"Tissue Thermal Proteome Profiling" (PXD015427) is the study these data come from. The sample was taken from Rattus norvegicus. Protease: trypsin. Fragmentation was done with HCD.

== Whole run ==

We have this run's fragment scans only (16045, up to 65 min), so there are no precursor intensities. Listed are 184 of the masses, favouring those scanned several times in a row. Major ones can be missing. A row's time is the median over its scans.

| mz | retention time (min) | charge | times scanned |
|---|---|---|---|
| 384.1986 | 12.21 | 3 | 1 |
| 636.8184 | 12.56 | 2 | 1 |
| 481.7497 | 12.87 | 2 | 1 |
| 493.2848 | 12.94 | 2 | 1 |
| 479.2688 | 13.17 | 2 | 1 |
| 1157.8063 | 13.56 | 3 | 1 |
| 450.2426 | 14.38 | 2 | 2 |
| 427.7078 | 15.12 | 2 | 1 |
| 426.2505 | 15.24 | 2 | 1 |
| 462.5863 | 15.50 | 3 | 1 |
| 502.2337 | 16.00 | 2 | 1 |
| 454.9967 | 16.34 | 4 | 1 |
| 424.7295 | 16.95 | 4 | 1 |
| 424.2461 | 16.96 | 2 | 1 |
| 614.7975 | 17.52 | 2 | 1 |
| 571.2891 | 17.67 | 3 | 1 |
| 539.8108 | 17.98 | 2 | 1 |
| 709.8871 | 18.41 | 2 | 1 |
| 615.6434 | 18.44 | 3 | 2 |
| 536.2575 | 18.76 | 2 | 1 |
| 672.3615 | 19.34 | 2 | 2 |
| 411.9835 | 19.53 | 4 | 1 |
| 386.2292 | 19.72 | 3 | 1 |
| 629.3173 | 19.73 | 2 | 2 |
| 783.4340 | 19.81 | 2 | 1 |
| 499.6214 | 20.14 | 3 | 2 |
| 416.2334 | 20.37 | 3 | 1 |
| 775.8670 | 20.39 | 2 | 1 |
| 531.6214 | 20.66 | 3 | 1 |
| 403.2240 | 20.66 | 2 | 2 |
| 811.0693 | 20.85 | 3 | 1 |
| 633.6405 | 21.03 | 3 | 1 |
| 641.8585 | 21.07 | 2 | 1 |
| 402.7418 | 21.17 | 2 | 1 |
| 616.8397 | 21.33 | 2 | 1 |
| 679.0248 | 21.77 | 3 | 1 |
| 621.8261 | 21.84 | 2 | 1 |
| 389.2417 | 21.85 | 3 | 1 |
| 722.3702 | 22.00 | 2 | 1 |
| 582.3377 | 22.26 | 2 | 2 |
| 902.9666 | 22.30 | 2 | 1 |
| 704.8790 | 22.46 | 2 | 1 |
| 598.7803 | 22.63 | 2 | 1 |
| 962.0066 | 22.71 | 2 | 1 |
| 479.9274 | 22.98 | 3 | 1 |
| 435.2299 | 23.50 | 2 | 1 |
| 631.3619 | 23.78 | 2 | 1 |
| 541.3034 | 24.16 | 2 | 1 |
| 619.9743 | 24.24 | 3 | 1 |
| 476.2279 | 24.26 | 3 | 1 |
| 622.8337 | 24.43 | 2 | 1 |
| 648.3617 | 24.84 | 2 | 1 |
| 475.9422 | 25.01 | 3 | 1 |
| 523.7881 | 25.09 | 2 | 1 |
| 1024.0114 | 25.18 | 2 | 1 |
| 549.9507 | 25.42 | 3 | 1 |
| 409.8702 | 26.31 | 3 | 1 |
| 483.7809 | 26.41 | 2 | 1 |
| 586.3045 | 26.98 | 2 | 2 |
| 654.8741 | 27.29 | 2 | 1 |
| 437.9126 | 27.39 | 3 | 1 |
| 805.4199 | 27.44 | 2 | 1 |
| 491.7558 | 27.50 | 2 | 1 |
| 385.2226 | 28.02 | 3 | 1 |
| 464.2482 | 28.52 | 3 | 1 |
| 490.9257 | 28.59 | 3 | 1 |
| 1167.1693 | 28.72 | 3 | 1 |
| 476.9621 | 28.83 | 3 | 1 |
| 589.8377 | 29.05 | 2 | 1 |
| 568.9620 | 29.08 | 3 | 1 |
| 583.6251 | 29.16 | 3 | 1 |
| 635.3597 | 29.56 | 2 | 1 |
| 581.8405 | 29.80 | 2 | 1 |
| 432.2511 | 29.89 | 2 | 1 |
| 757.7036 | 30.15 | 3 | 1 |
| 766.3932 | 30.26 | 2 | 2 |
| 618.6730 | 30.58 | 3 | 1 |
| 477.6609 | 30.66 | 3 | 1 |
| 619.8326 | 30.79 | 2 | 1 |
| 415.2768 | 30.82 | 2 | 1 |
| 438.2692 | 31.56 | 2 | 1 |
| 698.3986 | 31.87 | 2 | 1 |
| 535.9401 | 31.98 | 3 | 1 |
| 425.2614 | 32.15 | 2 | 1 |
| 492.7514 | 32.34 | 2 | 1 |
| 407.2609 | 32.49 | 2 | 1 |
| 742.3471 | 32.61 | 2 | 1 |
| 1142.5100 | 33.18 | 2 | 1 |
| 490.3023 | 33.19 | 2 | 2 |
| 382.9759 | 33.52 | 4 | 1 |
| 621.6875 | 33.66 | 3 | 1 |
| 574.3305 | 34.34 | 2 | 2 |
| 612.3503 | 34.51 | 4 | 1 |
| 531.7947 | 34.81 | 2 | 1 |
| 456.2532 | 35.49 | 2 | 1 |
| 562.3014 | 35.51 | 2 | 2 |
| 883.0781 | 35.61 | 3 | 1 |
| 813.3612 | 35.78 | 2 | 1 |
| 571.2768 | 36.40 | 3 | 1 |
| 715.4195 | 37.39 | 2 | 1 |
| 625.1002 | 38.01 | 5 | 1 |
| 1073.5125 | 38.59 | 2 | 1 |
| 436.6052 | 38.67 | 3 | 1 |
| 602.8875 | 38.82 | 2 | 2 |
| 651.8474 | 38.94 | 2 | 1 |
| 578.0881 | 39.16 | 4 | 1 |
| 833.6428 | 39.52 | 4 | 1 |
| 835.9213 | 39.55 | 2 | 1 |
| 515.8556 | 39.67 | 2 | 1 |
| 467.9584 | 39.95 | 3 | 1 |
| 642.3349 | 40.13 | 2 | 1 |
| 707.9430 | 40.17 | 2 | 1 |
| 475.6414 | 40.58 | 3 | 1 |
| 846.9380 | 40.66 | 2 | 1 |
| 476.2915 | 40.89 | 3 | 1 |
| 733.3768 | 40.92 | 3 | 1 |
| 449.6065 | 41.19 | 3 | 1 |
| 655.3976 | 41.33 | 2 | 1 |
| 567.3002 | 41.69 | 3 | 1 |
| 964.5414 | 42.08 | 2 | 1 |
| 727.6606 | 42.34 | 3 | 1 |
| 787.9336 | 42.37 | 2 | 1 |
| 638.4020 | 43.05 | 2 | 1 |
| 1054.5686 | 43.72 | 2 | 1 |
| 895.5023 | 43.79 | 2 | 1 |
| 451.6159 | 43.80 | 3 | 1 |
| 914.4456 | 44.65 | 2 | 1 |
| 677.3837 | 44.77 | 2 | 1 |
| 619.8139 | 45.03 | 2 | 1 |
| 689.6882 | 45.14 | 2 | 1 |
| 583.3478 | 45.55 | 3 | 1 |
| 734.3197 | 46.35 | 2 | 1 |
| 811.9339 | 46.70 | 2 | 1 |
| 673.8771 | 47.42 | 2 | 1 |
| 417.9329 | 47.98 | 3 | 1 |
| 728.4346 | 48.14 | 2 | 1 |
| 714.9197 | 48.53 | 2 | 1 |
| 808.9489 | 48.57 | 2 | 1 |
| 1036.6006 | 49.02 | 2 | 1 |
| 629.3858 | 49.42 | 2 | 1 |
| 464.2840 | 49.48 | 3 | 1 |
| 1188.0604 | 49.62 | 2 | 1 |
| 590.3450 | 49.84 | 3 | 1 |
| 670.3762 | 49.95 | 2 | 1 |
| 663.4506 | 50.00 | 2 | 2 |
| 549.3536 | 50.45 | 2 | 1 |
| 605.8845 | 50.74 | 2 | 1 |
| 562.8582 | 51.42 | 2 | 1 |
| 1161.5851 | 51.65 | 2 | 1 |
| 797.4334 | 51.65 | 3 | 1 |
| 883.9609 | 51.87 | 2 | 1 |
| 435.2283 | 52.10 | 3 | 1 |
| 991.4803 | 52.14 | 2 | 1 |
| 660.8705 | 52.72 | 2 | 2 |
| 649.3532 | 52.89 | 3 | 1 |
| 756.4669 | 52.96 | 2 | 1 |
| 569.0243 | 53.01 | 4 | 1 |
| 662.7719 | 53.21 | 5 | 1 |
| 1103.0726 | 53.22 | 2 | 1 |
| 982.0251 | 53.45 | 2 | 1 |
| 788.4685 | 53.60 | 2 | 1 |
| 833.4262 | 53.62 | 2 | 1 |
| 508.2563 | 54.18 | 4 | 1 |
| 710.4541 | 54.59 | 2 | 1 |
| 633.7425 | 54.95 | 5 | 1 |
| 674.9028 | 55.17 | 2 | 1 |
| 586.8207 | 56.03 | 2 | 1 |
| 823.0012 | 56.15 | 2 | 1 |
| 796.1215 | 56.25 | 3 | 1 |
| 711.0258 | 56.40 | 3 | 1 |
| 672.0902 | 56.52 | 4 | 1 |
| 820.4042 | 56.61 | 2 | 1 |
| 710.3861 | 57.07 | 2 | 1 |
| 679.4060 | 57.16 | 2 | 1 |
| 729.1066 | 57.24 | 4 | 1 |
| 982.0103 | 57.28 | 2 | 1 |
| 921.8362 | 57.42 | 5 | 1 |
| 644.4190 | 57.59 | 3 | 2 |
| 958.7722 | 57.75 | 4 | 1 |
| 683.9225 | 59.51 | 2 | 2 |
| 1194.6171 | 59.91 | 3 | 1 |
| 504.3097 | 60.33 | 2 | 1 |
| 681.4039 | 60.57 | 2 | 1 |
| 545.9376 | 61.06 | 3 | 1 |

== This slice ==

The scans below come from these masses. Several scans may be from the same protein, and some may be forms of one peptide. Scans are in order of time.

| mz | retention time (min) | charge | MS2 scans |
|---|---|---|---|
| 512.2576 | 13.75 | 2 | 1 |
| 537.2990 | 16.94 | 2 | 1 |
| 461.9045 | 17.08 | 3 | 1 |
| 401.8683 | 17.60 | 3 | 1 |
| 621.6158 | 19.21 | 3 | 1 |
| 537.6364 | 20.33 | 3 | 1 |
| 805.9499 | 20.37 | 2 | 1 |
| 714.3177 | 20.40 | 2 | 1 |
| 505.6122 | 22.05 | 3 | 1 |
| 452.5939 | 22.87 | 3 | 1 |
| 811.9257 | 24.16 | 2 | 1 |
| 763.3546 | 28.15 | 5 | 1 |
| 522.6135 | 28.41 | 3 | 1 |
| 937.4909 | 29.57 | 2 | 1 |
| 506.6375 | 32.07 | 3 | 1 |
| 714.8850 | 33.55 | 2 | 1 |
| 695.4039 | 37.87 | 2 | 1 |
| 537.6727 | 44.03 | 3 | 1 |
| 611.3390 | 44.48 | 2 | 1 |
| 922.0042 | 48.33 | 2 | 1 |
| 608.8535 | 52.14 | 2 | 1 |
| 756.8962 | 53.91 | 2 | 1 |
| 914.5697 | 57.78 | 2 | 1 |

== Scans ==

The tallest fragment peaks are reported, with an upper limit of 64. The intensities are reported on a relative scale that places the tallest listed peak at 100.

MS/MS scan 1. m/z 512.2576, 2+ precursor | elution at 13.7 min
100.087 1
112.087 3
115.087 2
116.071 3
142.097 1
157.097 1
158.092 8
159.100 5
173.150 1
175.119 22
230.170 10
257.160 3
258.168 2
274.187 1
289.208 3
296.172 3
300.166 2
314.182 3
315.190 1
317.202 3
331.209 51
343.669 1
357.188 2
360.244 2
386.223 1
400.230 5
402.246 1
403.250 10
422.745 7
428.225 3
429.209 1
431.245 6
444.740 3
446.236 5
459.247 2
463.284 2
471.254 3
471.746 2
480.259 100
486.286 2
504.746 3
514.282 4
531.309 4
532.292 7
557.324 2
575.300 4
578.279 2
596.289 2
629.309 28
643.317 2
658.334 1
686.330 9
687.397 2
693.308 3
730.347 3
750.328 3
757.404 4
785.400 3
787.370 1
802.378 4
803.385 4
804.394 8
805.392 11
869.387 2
Peak assignments: 175.119 y1+, 274.187 y2+, 331.209 y3+, 446.236 y4+, 317.202 b1+, 431.245 b2+, 578.279 b3+, 693.308 b4+, 750.328 b5+, 158.092 y1-NH3+, 257.160 y2-NH3+, 314.182 y3-NH3+, 428.225 y4-H2O+, 429.209 y4-NH3+, 643.317 y6-CH4SO+, 514.282 b3-CH4SO+, 629.309 b4-CH4SO+, 686.330 b5-CH4SO+, 785.400 b6-CH4SO+, 289.208 a1+, 403.250 a2+, 480.259 parent-CH4SO++, 112.087 R-NH3 immonium, 230.170 intact tag
First choice: [TMT6plex]-SNM[Oxidation]N[Deamidated]GVR, 99%
Source protein: Protein O-GlcNAcase (Oga, Q8VIJ5)

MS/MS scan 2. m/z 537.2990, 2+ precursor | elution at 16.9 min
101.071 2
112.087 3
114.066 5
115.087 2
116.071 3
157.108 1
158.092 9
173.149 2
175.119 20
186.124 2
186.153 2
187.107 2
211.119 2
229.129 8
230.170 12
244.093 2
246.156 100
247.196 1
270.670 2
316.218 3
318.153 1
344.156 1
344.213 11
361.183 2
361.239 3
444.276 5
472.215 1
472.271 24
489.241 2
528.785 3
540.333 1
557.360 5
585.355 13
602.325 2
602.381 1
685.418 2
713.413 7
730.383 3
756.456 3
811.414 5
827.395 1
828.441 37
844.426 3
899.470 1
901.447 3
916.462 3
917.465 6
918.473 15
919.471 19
Peak assignments: 175.119 y1+, 246.156 y2+, 361.183 y3+, 489.241 y4+, 602.325 y5+, 730.383 y6+, 344.213 b1+, 472.271 b2+, 585.355 b3+, 713.413 b4+, 828.441 b5+, 899.470 b6+, 157.108 y1-H2O+, 158.092 y1-NH3+, 229.129 y2-NH3+, 344.156 y3-NH3+, 472.215 y4-NH3+, 811.414 b5-NH3+, 316.218 a1+, 444.276 a2+, 557.360 a3+, 685.418 a4+, 528.785 parent-NH3++, 244.093 int. QD, 101.071 Q immonium, 112.087 R-NH3 immonium, 230.170 intact tag
First choice: [TMT6plex]-NQIQDAR, 99%
Source protein: Guanine nucleotide-binding protein subunit beta-4 (Gnb4, O35353)

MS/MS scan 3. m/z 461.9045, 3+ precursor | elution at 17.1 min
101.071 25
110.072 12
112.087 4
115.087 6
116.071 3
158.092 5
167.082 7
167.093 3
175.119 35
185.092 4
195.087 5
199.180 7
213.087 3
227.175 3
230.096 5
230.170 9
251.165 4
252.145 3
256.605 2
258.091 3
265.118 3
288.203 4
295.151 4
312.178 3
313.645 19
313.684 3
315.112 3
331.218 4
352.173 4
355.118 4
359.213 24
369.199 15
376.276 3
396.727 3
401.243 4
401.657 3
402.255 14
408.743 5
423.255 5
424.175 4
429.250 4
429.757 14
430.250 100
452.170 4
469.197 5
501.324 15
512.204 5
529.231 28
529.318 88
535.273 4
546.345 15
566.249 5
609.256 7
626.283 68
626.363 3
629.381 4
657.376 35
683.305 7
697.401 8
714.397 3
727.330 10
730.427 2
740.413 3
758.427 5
Peak assignments: 175.119 y1+, 312.178 y2+, 369.199 y3+, 529.231 y4+, 265.118 y4++, 626.283 y5+, 313.645 y5++, 727.330 y6+, 359.213 b1+, 430.250 b2+, 529.318 b3+, 657.376 b4+, 758.427 b5+, 158.092 y1-NH3+, 295.151 y2-NH3+, 352.173 y3-NH3+, 512.204 y4-NH3+, 256.605 y4-NH3++, 609.256 y5-NH3+, 740.413 b5-H2O+, 331.218 a1+, 402.255 a2+, 501.324 a3+, 629.381 a4+, 730.427 a5+, 167.093 int. GH-CO, 195.087 int. GH, 230.096 int. PC[Carbamidomethyl]-CO, 258.091 int. PC[Carbamidomethyl], 315.112 int. PC[Carbamidomethyl]G, 355.118 int. C[Carbamidomethyl]GH, 452.170 int. PC[Carbamidomethyl]GH, 101.071 Q immonium, 110.072 H immonium, 112.087 R-NH3 immonium, 230.170 intact tag
First choice: [TMT6plex]-EAVQTPC[Carbamidomethyl]GHR, 99%
Source protein: TNF receptor-associated factor 6 (Traf6, B5DF45)

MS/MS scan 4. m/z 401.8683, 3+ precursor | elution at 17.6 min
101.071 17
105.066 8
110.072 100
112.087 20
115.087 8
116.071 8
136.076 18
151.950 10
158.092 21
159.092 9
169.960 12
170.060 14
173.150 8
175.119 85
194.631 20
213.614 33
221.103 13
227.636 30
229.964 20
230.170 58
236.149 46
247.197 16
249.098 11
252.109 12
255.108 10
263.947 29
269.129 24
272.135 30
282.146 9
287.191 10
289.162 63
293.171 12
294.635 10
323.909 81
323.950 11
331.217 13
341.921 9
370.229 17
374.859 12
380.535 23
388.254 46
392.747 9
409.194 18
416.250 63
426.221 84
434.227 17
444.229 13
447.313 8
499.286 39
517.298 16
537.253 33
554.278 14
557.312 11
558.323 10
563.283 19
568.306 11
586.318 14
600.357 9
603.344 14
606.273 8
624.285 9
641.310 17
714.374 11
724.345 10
Peak assignments: 175.119 y1+, 289.162 y2+, 426.221 y3+, 213.614 y3++, 554.278 y4+, 641.310 y5+, 416.250 b1+, 563.283 b2+, 158.092 y1-NH3+, 272.135 y2-NH3+, 409.194 y3-NH3+, 537.253 y4-NH3+, 269.129 y4-NH3++, 624.285 y5-NH3+, 724.345 y6-CH4SO+, 499.286 b2-CH4SO+, 586.318 b3-CH4SO+, 714.374 b4-CH4SO+, 388.254 a1+, 380.535 parent-CH4SO+++, 252.109 int. HN, 101.071 Q immonium, 110.072 H immonium, 112.087 R-NH3 immonium, 159.092 W immonium, 230.170 intact tag
First choice: [TMT6plex]-WM[Oxidation]SQHNR, 99%
Source protein: Platelet-activating factor acetylhydrolase IB subunit alpha2 (Pafah1b2, O35264)

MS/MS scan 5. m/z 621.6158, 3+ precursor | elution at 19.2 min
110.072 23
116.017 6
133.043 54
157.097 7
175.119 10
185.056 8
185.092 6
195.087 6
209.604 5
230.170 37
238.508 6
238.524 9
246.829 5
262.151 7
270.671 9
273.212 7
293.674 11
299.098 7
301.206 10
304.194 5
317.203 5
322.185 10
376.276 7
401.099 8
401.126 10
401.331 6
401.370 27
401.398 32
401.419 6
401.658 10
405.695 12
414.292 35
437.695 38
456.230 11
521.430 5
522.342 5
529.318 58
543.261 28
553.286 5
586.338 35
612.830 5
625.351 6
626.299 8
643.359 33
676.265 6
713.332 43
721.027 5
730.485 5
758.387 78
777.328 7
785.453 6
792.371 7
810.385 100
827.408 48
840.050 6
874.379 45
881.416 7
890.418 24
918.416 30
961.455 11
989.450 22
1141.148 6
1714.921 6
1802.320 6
Peak assignments: 175.119 y1+, 262.151 y2+, 456.230 y4+, 543.261 y5+, 777.328 y7+, 874.379 y8+, 437.695 y8++, 301.206 b1+, 414.292 b2+, 529.318 b3+, 586.338 b4+, 643.359 b5+, 758.387 b6+, 918.416 b7+, 989.450 b8+, 626.299 y6-CH4SO+, 713.332 y7-CH4SO+, 810.385 y8-CH4SO+, 405.695 y8-CH4SO++, 881.416 y9-CH4SO+, 625.351 b5-H2O+, 273.212 a1+, 890.418 a7+, 961.455 a8+, 157.097 int. PS-CO, 185.092 int. PS, 195.087 int. GH, 110.072 H immonium, 133.043 C(cam) immonium, 230.170 intact tag
First choice: [TMT6plex]-ALDGGDC[Carbamidomethyl]APSM[Oxidation]SGHSR, 99%
Source protein: BCL6 co-repressor (Bcor, A0ABK0LBN1)

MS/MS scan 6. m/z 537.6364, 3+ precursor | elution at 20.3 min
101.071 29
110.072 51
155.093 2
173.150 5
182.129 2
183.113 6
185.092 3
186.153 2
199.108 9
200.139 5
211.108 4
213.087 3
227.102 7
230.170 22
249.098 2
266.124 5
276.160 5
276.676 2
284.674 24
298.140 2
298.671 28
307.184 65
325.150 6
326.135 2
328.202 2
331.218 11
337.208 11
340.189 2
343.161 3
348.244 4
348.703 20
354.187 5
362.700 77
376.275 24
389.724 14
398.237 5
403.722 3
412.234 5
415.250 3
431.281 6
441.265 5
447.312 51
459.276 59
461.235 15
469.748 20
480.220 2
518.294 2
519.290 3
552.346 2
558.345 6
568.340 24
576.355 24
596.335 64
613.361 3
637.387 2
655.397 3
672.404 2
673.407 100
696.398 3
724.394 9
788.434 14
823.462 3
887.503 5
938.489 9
Peak assignments: 376.275 y1+, 447.312 y2+, 576.355 y3+, 673.407 y4+, 337.208 y4++, 788.434 y5+, 887.503 y6+, 331.218 b1+, 459.276 b2+, 596.335 b3+, 298.671 b3++, 724.394 b4+, 362.700 b4++, 823.462 b5+, 412.234 b5++, 938.489 b6+, 469.748 b6++, 558.345 y3-H2O+, 655.397 y4-H2O+, 328.202 y4-H2O++, 441.265 b2-H2O+, 354.187 b4-NH3++, 403.722 b5-NH3++, 461.235 b6-NH3++, 431.281 a2+, 568.340 a3+, 696.398 a4+, 185.092 int. DP-CO, 199.108 int. PE-CO, 213.087 int. DP, 227.102 int. PE, 266.124 int. QH, 298.140 int. PEA, 343.161 int. QVD, 480.220 int. HQVD, 101.071 Q immonium, 110.072 H immonium, 230.170 intact tag
First choice: [TMT6plex]-TQHQVDPEAK[TMT6plex], 99%
Source protein: RING-type E3 ubiquitin-protein ligase PPIL2 (Ppil2, A6JSN3)

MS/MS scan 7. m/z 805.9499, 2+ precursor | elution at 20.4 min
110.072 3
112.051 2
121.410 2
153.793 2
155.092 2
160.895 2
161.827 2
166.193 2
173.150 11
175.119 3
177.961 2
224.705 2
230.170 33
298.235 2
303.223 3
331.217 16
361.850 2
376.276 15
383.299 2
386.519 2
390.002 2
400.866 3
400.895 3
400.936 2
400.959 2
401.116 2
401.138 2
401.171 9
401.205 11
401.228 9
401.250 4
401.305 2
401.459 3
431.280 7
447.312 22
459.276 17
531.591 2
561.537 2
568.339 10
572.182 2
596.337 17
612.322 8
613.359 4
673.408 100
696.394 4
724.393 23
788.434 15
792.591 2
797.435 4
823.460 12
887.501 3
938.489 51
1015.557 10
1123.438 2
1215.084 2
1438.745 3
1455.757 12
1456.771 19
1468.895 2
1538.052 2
The same neutral mass as scan 6, at another charge and at about the same time. Recurring here: scan 6's b4+, b5+, b6+, y1+, y2+, y4+, y5+ and y6+.
Peak assignments: 376.276 y1+, 447.312 y2+, 673.408 y4+, 788.434 y5+, 887.501 y6+, 1015.557 y7+, 331.217 b1+, 459.276 b2+, 596.337 b3+, 724.393 b4+, 823.460 b5+, 938.489 b6+, 303.223 a1+, 431.280 a2+, 568.339 a3+, 696.394 a4+, 797.435 parent-NH3++, 110.072 H immonium, 230.170 intact tag
First choice: [TMT6plex]-TQHQVDPEAK[TMT6plex], 99%
Source protein: RING-type E3 ubiquitin-protein ligase PPIL2 (Ppil2, A6JSN3)

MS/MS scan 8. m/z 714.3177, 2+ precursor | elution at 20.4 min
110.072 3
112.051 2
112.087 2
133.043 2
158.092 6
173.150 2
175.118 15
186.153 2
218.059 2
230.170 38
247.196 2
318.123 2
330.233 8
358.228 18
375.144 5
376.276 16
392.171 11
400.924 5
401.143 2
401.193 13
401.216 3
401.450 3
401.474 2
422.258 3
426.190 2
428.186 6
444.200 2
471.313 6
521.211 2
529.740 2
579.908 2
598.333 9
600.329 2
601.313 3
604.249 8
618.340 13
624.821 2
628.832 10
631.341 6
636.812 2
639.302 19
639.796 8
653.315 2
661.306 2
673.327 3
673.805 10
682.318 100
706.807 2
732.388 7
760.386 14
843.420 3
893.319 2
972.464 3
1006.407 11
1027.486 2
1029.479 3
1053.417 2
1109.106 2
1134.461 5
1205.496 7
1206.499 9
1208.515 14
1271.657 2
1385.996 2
Peak assignments: 175.118 y1+, 392.171 y3+, 521.211 y4+, 358.228 b1+, 471.313 b2+, 631.341 b3+, 760.386 b4+, 158.092 y1-NH3+, 318.123 y2-NH3+, 375.144 y3-NH3+, 604.249 y5-CH4SO+, 893.319 y7-CH4SO+, 1006.407 y8-CH4SO+, 843.420 b5-CH4SO+, 972.464 b6-CH4SO+, 1029.479 b7-CH4SO+, 330.233 a1+, 732.388 a4+, 682.318 parent-CH4SO++, 112.087 R-NH3 immonium, 133.043 C(cam) immonium, 230.170 intact tag
First choice: [TMT6plex]-QLC[Carbamidomethyl]EM[Oxidation]EGC[Carbamidomethyl]R, 99%
Source protein: Similar to paraneoplastic antigen (Predicted) (Cdr2l, A6HKM0)

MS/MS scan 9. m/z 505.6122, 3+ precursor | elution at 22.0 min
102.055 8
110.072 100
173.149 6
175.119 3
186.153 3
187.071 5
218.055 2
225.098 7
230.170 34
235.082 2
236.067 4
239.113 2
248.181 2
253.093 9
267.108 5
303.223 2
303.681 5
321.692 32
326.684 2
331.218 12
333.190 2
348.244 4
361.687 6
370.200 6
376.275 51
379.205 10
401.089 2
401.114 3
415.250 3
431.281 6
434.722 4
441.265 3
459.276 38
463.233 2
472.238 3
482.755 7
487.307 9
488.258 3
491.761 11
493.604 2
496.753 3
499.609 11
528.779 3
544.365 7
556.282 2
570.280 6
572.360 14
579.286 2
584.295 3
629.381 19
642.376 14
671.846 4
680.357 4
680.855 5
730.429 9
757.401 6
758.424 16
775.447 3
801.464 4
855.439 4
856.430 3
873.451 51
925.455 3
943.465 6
Peak assignments: 376.275 y1+, 642.376 y3+, 321.692 y3++, 757.401 y4+, 379.205 y4++, 943.465 y6+, 472.238 y6++, 528.779 y7++, 331.218 b1+, 459.276 b2+, 572.360 b3+, 629.381 b4+, 758.424 b5+, 873.451 b6+, 570.280 b8++, 487.307 y2-H2O+, 370.200 y4-H2O++, 434.722 y5-H2O++, 925.455 y6-H2O+, 463.233 y6-H2O++, 584.295 y8-NH3++, 441.265 b2-H2O+, 855.439 b6-H2O+, 856.430 b6-NH3+, 496.753 b7-H2O++, 303.223 a1+, 431.281 a2+, 544.365 a3+, 730.429 a5+, 499.609 parent-H2O+++, 187.071 int. GE, 225.098 int. DH-CO, 239.113 int. HE-CO, 253.093 int. DH, 267.108 int. HE, 102.055 E immonium, 110.072 H immonium, 230.170 intact tag
First choice: [TMT6plex]-TQLGEDHEK[TMT6plex], 99%
Source protein: Clustered mitochondria protein homolog (Cluh, A0A0U1RRV5)

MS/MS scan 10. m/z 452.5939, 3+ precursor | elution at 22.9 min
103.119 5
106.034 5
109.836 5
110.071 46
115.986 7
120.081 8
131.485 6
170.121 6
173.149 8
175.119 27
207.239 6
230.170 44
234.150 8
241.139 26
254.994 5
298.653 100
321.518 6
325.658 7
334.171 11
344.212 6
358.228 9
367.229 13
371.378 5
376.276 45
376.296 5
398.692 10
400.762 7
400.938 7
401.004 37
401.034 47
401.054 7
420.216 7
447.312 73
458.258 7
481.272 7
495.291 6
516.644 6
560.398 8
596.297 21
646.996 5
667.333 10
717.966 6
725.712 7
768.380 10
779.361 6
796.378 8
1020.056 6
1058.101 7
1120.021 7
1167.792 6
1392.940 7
Peak assignments: 376.276 y1+, 447.312 y2+, 560.398 y3+, 367.229 b1+, 481.272 b2+, 241.139 b2++, 596.297 b3+, 298.653 b3++, 667.333 b4+, 334.171 b4++, 796.378 b5+, 398.692 b5++, 325.658 b4-NH3++, 768.380 a5+, 110.071 H immonium, 230.170 intact tag
First choice: [TMT6plex]-HNDAELAK[TMT6plex], 99%
Source protein: Similar to novel protein (RGD1559575, F1LVT9)

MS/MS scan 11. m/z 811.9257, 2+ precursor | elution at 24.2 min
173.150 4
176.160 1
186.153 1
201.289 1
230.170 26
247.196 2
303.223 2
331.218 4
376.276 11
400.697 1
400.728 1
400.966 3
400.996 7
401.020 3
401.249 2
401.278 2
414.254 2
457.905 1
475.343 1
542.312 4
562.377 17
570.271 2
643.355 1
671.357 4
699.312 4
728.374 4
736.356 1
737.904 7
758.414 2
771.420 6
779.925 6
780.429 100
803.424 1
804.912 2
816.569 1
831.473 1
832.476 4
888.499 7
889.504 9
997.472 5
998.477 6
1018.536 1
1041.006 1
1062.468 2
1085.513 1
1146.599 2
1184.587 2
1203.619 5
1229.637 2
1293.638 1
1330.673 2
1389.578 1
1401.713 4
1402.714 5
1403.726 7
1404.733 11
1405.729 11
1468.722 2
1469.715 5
Peak assignments: 376.276 y1+, 475.343 y2+, 562.377 y3+, 831.473 y6+, 888.499 y7+, 331.218 b1+, 414.254 b2-CH4SO+, 542.312 b3-CH4SO+, 671.357 b4-CH4SO+, 728.374 b5-CH4SO+, 303.223 a1+, 779.925 parent-CH4SO++, 230.170 intact tag
First choice: [TMT6plex]-TM[Oxidation]QEGPGDSVK[TMT6plex], 90%
Source protein: Kinesin light chain 4 (Klc4, Q5PQM2)

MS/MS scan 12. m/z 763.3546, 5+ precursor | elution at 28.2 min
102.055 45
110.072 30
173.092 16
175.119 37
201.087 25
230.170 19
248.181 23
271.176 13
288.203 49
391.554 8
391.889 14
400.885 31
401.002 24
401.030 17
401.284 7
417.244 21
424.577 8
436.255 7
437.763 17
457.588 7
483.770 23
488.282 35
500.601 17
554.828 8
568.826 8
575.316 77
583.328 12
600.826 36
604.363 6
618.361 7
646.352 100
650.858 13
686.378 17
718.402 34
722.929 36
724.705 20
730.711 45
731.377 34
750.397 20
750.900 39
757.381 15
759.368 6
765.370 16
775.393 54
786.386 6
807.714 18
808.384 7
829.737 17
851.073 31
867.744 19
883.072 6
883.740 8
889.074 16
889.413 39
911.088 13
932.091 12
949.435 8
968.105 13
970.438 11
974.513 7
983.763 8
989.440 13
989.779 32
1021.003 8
Peak assignments: -
First choice: no confident match

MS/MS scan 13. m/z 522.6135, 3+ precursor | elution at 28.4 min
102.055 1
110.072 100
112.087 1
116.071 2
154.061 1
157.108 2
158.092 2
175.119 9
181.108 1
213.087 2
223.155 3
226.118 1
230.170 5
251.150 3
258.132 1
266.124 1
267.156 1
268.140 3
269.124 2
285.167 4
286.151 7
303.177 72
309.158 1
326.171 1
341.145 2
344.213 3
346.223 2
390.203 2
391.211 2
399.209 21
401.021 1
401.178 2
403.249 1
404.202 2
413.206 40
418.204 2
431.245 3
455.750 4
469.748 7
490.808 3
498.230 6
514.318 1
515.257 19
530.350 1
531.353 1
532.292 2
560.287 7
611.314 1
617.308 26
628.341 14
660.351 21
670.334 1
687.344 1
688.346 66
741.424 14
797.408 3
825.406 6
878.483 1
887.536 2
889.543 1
Peak assignments: 175.119 y1+, 303.177 y2+, 418.204 y3+, 515.257 y4+, 258.132 y4++, 628.341 y5+, 741.424 y6+, 878.483 y7+, 344.213 b1+, 431.245 b2+, 560.287 b3+, 617.308 b4+, 688.346 b5+, 825.406 b6+, 413.206 b6++, 469.748 b7++, 157.108 y1-H2O+, 158.092 y1-NH3+, 285.167 y2-H2O+, 286.151 y2-NH3+, 401.178 y3-NH3+, 498.230 y4-NH3+, 611.314 y5-NH3+, 670.334 b5-H2O+, 404.202 b6-H2O++, 403.249 a2+, 532.292 a3+, 660.351 a5+, 797.408 a6+, 213.087 int. PD, 223.155 int. HL-CO, 251.150 int. HL, 266.124 int. GAH, 326.171 int. LPD, 341.145 int. PDQ, 102.055 E immonium, 110.072 H immonium, 112.087 R-NH3 immonium, 230.170 intact tag
First choice: [TMT6plex]-NSEGAHLLPDQR, 99%
Source protein: Solute carrier family 15 member 3 (Slc15a3, Q924V4)

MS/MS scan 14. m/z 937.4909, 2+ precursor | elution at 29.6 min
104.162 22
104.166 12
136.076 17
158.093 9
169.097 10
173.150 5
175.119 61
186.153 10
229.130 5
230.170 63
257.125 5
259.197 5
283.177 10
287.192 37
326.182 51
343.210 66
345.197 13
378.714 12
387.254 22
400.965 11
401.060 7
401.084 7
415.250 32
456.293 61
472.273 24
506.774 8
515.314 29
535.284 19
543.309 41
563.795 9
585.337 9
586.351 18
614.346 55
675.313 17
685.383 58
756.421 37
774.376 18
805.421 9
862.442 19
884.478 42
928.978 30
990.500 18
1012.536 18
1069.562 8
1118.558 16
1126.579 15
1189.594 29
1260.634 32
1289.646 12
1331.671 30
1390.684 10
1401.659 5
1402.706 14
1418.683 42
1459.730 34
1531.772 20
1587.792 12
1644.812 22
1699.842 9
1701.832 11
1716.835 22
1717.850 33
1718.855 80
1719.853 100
Peak assignments: 175.119 y1+, 343.210 y3+, 456.293 y4+, 585.337 y5+, 805.421 y7+, 862.442 y8+, 990.500 y9+, 1118.558 y10+, 1189.594 y11+, 1260.634 y12+, 1331.671 y13+, 1402.706 y14+, 1459.730 y15+, 1587.792 y16+, 287.192 b1+, 415.250 b2+, 472.273 b3+, 543.309 b4+, 614.346 b5+, 685.383 b6+, 756.421 b7+, 884.478 b8+, 1012.536 b9+, 1069.562 b10+, 1126.579 b11+, 1289.646 b12+, 1418.683 b13+, 1531.772 b14+, 158.093 y1-NH3+, 229.130 y2-NH3+, 326.182 y3-NH3+, 1401.659 b13-NH3+, 259.197 a1+, 387.254 a2+, 515.314 a4+, 586.351 a5+, 1390.684 a13+, 928.978 parent-NH3++, 169.097 int. PA, 257.125 int. QQ, 136.076 Y immonium, 230.170 intact tag
First choice: [TMT6plex]-GQGAAAAQQGGYEIPAR, 99%
Source protein: Kinesin light chain 4 (Klc4, Q5PQM2)

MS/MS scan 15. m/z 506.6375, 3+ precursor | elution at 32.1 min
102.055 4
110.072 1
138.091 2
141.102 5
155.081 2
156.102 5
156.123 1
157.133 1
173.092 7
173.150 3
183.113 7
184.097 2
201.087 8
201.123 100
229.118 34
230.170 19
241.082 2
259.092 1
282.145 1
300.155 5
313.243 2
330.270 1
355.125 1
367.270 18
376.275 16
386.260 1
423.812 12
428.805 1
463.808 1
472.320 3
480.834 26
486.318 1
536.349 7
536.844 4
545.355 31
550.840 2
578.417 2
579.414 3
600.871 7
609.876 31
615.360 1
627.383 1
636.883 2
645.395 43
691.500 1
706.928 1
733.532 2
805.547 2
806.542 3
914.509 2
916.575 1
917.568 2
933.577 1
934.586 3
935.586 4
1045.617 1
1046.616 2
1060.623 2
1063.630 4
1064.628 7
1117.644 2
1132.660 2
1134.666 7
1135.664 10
Peak assignments: 376.275 y1+, 733.532 y2+, 367.270 y2++, 423.812 y3++, 480.834 y4++, 545.355 y5++, 609.876 y6++, 645.395 y7++, 229.118 b2+, 300.155 b3+, 472.320 y4-NH3++, 536.349 y5-H2O++, 536.844 y5-NH3++, 600.871 y6-H2O++, 636.883 y7-NH3++, 282.145 b3-H2O+, 201.123 a2+, 173.092 int. AE-CO, 201.087 int. AE, 241.082 int. EE-H2O, 259.092 int. EE, 102.055 E immonium, 230.170 intact tag
First choice: DLAEENLK[TMT6plex]K[TMT6plex], 99%
Source protein: Inositol 1,4,5-triphosphate receptor associated 2 (Irag2, F1M1R8)

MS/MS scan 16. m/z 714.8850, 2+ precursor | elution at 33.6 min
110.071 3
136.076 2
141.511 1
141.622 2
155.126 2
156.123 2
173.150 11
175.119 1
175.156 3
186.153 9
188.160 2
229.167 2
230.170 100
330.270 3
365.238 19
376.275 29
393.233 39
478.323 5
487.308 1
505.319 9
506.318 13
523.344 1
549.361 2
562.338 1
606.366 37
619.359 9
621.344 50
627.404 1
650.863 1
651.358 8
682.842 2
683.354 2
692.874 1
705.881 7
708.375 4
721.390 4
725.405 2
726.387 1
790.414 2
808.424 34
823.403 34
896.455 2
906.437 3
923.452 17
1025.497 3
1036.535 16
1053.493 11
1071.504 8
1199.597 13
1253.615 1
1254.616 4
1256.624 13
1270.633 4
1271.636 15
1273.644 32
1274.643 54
Peak assignments: 376.275 y1+, 505.319 y2+, 606.366 y3+, 721.390 y4+, 808.424 y5+, 923.452 y6+, 1036.535 y7+, 393.233 b1+, 506.318 b2+, 621.344 b3+, 708.375 b4+, 823.403 b5+, 1053.493 b7+, 487.308 y2-H2O+, 790.414 y5-H2O+, 906.437 b6-H2O+, 365.238 a1+, 478.323 a2+, 1025.497 a7+, 705.881 parent-H2O++, 136.076 Y immonium, 230.170 intact tag
First choice: [TMT6plex]-YLDSDTEK[TMT6plex], 99%
Source protein: Eukaryotic translation initiation factor 4 gamma, 3 (Eif4g3, A0A8I6A378)

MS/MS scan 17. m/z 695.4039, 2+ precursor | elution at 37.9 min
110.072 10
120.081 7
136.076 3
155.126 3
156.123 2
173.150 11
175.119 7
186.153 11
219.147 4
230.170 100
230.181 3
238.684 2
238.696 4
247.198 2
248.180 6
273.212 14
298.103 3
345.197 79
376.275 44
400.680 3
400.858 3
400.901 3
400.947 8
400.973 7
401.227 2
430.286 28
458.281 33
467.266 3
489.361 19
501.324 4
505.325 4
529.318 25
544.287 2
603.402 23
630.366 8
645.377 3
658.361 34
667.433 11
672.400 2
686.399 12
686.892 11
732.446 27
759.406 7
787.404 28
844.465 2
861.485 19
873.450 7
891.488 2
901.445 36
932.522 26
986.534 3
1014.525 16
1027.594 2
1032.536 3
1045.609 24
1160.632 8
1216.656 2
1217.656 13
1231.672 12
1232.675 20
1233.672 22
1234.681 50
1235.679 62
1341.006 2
Peak assignments: 376.275 y1+, 489.361 y2+, 603.402 y3+, 732.446 y4+, 861.485 y5+, 932.522 y6+, 1045.609 y7+, 345.197 b1+, 458.281 b2+, 529.318 b3+, 658.361 b4+, 787.404 b5+, 901.445 b6+, 1014.525 b7+, 844.465 y5-NH3+, 1027.594 y7-H2O+, 430.286 a2+, 501.324 a3+, 630.366 a4+, 759.406 a5+, 873.450 a6+, 986.534 a7+, 686.399 parent-H2O++, 686.892 parent-NH3++, 230.170 intact tag
First choice: [TMT6plex]-DLAEENLK[TMT6plex], 99%
Source protein: Inositol 1,4,5-triphosphate receptor associated 2 (Irag2, F1M1R8)

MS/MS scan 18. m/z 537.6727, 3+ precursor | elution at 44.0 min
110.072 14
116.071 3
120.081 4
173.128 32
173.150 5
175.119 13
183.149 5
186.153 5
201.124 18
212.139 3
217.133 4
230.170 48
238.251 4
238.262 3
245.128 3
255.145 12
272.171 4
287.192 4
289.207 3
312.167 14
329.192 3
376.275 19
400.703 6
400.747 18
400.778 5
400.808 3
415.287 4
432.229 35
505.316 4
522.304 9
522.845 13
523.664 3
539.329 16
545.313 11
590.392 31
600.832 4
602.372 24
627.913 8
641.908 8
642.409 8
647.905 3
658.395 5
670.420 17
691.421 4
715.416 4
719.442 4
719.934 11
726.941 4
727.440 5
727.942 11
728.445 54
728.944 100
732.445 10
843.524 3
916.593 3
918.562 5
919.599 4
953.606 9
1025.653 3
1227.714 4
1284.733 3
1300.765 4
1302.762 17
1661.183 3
Peak assignments: 175.119 y1+, 272.171 y2+, 329.192 y3+, 539.329 y5+, 953.606 y7+, 590.392 y9++, 647.905 y10++, 432.229 b2+, 545.313 b3+, 658.395 b4+, 715.416 b5+, 641.908 b8++, 670.420 b9++, 255.145 y2-NH3+, 312.167 y3-NH3+, 522.304 y5-NH3+, 289.207 a1+, 230.170 intact tag, 642.409 b8++ isotope
First choice: [TMT6plex]-SDLLGK[TMT6plex]PLGPR, 99%
Source protein: Ribonucleoprotein PTB-binding 1 (Raver1, Q5XI28)

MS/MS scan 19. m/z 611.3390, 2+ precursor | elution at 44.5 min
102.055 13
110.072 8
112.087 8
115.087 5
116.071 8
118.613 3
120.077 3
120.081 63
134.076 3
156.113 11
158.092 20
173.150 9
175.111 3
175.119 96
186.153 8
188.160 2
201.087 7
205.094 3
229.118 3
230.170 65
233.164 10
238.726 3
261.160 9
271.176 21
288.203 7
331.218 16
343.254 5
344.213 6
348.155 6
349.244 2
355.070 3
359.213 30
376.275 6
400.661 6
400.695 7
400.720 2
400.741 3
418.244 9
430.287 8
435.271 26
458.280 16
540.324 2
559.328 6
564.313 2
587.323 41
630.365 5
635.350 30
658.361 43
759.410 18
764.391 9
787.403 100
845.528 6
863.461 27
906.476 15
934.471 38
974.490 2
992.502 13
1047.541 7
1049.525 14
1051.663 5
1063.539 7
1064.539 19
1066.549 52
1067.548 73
Peak assignments: 175.119 y1+, 288.203 y2+, 435.271 y3+, 564.313 y4+, 635.350 y5+, 764.391 y6+, 863.461 y7+, 359.213 b1+, 458.280 b2+, 587.323 b3+, 658.361 b4+, 787.403 b5+, 934.471 b6+, 158.092 y1-NH3+, 271.176 y2-NH3+, 418.244 y3-NH3+, 331.218 a1+, 430.287 a2+, 559.328 a3+, 630.365 a4+, 759.410 a5+, 906.476 a6+, 201.087 int. EA, 229.118 int. VE, 233.164 int. FL-CO, 261.160 int. FL, 348.155 int. AEF, 102.055 E immonium, 112.087 R-NH3 immonium, 120.081 F immonium, 230.170 intact tag
First choice: [TMT6plex]-EVEAEFLR, 99%
Source protein: Inositol 1,4,5-triphosphate receptor associated 2 (Irag2, F1M1R8)

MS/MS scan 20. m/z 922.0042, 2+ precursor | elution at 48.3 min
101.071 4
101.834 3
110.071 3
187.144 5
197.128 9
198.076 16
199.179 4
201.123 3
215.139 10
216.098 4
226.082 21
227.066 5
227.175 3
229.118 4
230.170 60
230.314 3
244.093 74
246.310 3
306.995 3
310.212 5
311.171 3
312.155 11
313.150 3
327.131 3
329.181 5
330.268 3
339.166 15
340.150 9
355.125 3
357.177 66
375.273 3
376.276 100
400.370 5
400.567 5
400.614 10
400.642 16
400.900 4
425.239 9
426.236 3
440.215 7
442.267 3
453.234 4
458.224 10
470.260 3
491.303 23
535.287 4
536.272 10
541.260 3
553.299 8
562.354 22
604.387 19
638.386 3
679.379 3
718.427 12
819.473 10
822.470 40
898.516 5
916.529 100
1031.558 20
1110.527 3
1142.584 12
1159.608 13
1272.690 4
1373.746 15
Peak assignments: 376.276 y1+, 491.303 y2+, 604.387 y3+, 718.427 y4+, 819.473 y5+, 916.529 y6+, 1031.558 y7+, 1159.608 y8+, 1272.690 y9+, 1373.746 y10+, 244.093 b2+, 357.177 b3+, 470.260 b4+, 898.516 y6-H2O+, 1142.584 y8-NH3+, 226.082 b2-H2O+, 227.066 b2-NH3+, 339.166 b3-H2O+, 340.150 b3-NH3+, 453.234 b4-NH3+, 553.299 b5-H2O+, 101.071 a1+, 216.098 a2+, 329.181 a3+, 442.267 a4+, 187.144 int. IT-CO, 197.128 int. IT-H2O, 199.179 int. II-CO, 201.123 int. DI-CO, 215.139 int. IT, 227.175 int. II, 229.118 int. DI, 313.150 int. PTN, 426.236 int. PTNL, 458.224 int. TLQD, 541.260 int. PTNLD, 230.170 intact tag
First choice: QDIITLQDPTNLDK[TMT6plex], 99%
Source protein: RING-type E3 ubiquitin-protein ligase PPIL2 (Ppil2, A6JSN3)

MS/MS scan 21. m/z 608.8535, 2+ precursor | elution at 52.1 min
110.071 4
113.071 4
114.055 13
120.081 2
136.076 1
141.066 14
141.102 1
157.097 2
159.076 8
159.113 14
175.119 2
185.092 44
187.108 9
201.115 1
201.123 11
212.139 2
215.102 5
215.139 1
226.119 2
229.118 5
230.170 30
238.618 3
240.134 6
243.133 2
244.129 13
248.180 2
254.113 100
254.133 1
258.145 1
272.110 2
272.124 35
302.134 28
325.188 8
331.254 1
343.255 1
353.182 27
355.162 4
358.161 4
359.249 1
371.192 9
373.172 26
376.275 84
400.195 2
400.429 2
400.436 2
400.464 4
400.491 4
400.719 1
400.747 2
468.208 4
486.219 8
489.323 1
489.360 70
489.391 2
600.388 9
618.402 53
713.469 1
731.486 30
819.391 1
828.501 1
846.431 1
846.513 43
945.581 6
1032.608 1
Peak assignments: 376.275 y1+, 489.360 y2+, 618.402 y3+, 731.486 y4+, 846.513 y5+, 945.581 y6+, 1032.608 y7+, 114.055 b1+, 185.092 b2+, 272.124 b3+, 371.192 b4+, 486.219 b5+, 359.249 y1-NH3+, 600.388 y3-H2O+, 713.469 y4-H2O+, 828.501 y5-H2O+, 254.113 b3-H2O+, 353.182 b4-H2O+, 468.208 b5-H2O+, 157.097 a2+, 244.129 a3+, 141.066 int. AS-H2O, 159.076 int. AS, 159.113 int. SV-CO, 187.108 int. SV, 201.123 int. DL-CO, 215.102 int. VD, 215.139 int. LE-CO, 229.118 int. DL, 240.134 int. ASV-H2O, 243.133 int. LE, 258.145 int. ASV, 302.134 int. SVD, 358.161 int. DLE, 373.172 int. ASVD, 230.170 intact tag
First choice: [Acetyl]-AASVDLELK[TMT6plex], 99%
Source protein: Prefoldin subunit 1 (Pfdn1, A0A8I6A4I0)

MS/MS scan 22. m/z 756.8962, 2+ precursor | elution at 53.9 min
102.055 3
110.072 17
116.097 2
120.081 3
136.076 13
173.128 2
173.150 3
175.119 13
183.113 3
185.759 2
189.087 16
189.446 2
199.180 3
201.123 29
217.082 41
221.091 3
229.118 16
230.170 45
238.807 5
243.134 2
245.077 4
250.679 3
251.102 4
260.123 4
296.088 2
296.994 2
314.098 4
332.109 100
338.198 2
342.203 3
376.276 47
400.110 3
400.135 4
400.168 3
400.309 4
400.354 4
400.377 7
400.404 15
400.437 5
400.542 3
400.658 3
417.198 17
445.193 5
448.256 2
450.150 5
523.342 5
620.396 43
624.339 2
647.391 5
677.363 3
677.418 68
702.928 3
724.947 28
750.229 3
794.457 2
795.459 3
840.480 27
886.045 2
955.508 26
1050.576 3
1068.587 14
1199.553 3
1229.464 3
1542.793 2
Peak assignments: 376.276 y1+, 523.342 y2+, 620.396 y3+, 677.418 y4+, 840.480 y5+, 955.508 y6+, 1068.587 y7+, 217.082 b2+, 332.109 b3+, 445.193 b4+, 1050.576 y7-H2O+, 314.098 b3-H2O+, 189.087 a2+, 417.198 a4+, 201.123 int. DI-CO, 221.091 int. YG, 229.118 int. DI, 245.077 int. ED, 342.203 int. DIL, 102.055 E immonium, 120.081 F immonium, 136.076 Y immonium, 230.170 intact tag
First choice: SEDILDYGPFK[TMT6plex], 99%
Source protein: Dolichyl-diphosphooligosaccharide--protein glycosyltransferase subunit 1 (Rpn1, P07153)

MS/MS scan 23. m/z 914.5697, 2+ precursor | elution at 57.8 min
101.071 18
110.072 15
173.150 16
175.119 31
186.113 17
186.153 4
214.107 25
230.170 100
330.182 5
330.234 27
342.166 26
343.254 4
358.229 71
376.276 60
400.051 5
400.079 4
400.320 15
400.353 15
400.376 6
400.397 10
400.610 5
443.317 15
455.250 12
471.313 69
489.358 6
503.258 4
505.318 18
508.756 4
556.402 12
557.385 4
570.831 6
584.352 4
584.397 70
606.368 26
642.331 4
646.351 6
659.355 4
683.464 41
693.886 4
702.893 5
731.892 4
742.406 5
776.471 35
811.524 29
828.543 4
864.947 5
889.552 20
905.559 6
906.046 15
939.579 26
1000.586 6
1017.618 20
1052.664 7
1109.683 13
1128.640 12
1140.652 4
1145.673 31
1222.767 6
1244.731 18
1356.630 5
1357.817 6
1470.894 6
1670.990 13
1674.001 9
Peak assignments: 376.276 y1+, 505.318 y2+, 606.368 y3+, 776.471 y5+, 889.552 y6+, 1017.618 y7+, 1145.673 y8+, 1244.731 y9+, 1357.817 y10+, 1470.894 y11+, 358.229 b1+, 471.313 b2+, 584.397 b3+, 683.464 b4+, 811.524 b5+, 939.579 b6+, 1052.664 b7+, 1109.683 b8+, 1222.767 b9+, 1000.586 y7-NH3+, 1128.640 y8-NH3+, 330.234 a1+, 443.317 a2+, 556.402 a3+, 905.559 parent-H2O++, 906.046 parent-NH3++, 101.071 Q immonium, 230.170 intact tag
First choice: [TMT6plex]-QLLVQQLGLTEK[TMT6plex], 99%
Source protein: Rho guanine nucleotide exchange factor 12 (Arhgef12, Q5BMA6)

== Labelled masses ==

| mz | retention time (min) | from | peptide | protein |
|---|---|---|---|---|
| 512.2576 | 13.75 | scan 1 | [TMT6plex]-SNM[Oxidation]N[Deamidated]GVR | Oga |
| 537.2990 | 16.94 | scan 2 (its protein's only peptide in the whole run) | [TMT6plex]-NQIQDAR | Gnb4 (rests on one peptide) |
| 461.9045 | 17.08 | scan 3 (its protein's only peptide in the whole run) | [TMT6plex]-EAVQTPC[Carbamidomethyl]GHR | Traf6 (rests on one peptide) |
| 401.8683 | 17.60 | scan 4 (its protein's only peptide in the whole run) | [TMT6plex]-WM[Oxidation]SQHNR | Pafah1b2 (rests on one peptide) |
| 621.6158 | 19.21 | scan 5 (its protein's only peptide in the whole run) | [TMT6plex]-ALDGGDC[Carbamidomethyl]APSM[Oxidation]SGHSR | Bcor (rests on one peptide) |
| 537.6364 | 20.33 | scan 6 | [TMT6plex]-TQHQVDPEAK[TMT6plex] | Ppil2 |
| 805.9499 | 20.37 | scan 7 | [TMT6plex]-TQHQVDPEAK[TMT6plex] | Ppil2 |
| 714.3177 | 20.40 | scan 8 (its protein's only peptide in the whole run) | [TMT6plex]-QLC[Carbamidomethyl]EM[Oxidation]EGC[Carbamidomethyl]R | Cdr2l (rests on one peptide) |
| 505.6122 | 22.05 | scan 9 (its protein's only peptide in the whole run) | [TMT6plex]-TQLGEDHEK[TMT6plex] | Cluh (rests on one peptide) |
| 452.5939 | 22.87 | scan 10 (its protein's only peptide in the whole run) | [TMT6plex]-HNDAELAK[TMT6plex] | Similar to novel protein (F1LVT9) (rests on one peptide) |
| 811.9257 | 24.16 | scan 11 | [TMT6plex]-TM[Oxidation]QEGPGDSVK[TMT6plex] | Klc4 |
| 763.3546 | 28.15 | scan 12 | not assigned | - |
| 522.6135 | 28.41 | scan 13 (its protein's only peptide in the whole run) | [TMT6plex]-NSEGAHLLPDQR | Slc15a3 (rests on one peptide) |
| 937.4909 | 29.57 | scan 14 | [TMT6plex]-GQGAAAAQQGGYEIPAR | Klc4 |
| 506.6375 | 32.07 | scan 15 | DLAEENLK[TMT6plex]K[TMT6plex] | Irag2 |
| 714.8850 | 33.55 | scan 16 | [TMT6plex]-YLDSDTEK[TMT6plex] | Eif4g3 |
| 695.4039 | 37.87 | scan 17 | [TMT6plex]-DLAEENLK[TMT6plex] | Irag2 |
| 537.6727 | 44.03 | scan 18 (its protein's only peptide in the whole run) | [TMT6plex]-SDLLGK[TMT6plex]PLGPR | Raver1 (rests on one peptide) |
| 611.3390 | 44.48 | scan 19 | [TMT6plex]-EVEAEFLR | Irag2 |
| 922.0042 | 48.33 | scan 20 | QDIITLQDPTNLDK[TMT6plex] | Ppil2 |
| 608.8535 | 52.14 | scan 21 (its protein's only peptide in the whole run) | [Acetyl]-AASVDLELK[TMT6plex] | Pfdn1 (rests on one peptide) |
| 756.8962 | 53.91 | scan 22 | SEDILDYGPFK[TMT6plex] | Rpn1 |
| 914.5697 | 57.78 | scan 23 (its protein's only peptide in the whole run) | [TMT6plex]-QLLVQQLGLTEK[TMT6plex] | Arhgef12 (rests on one peptide) |

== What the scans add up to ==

- Scans 6, 7 and 20: 2 peptides of RING-type E3 ubiquitin-protein ligase PPIL2 (Ppil2, A6JSN3). These scans cover residues 153-166 and 452-461 of its 546 residues.
- Scans 11 and 14: 2 peptides of Kinesin light chain 4 (Klc4, Q5PQM2). These scans cover residues 194-210 and 518-528 of its 619 residues.
- Scans 15, 17 and 19: 3 peptides of Inositol 1,4,5-triphosphate receptor associated 2 (Irag2, F1M1R8). These scans cover residues 171-178 and 202-210 of its 516 residues.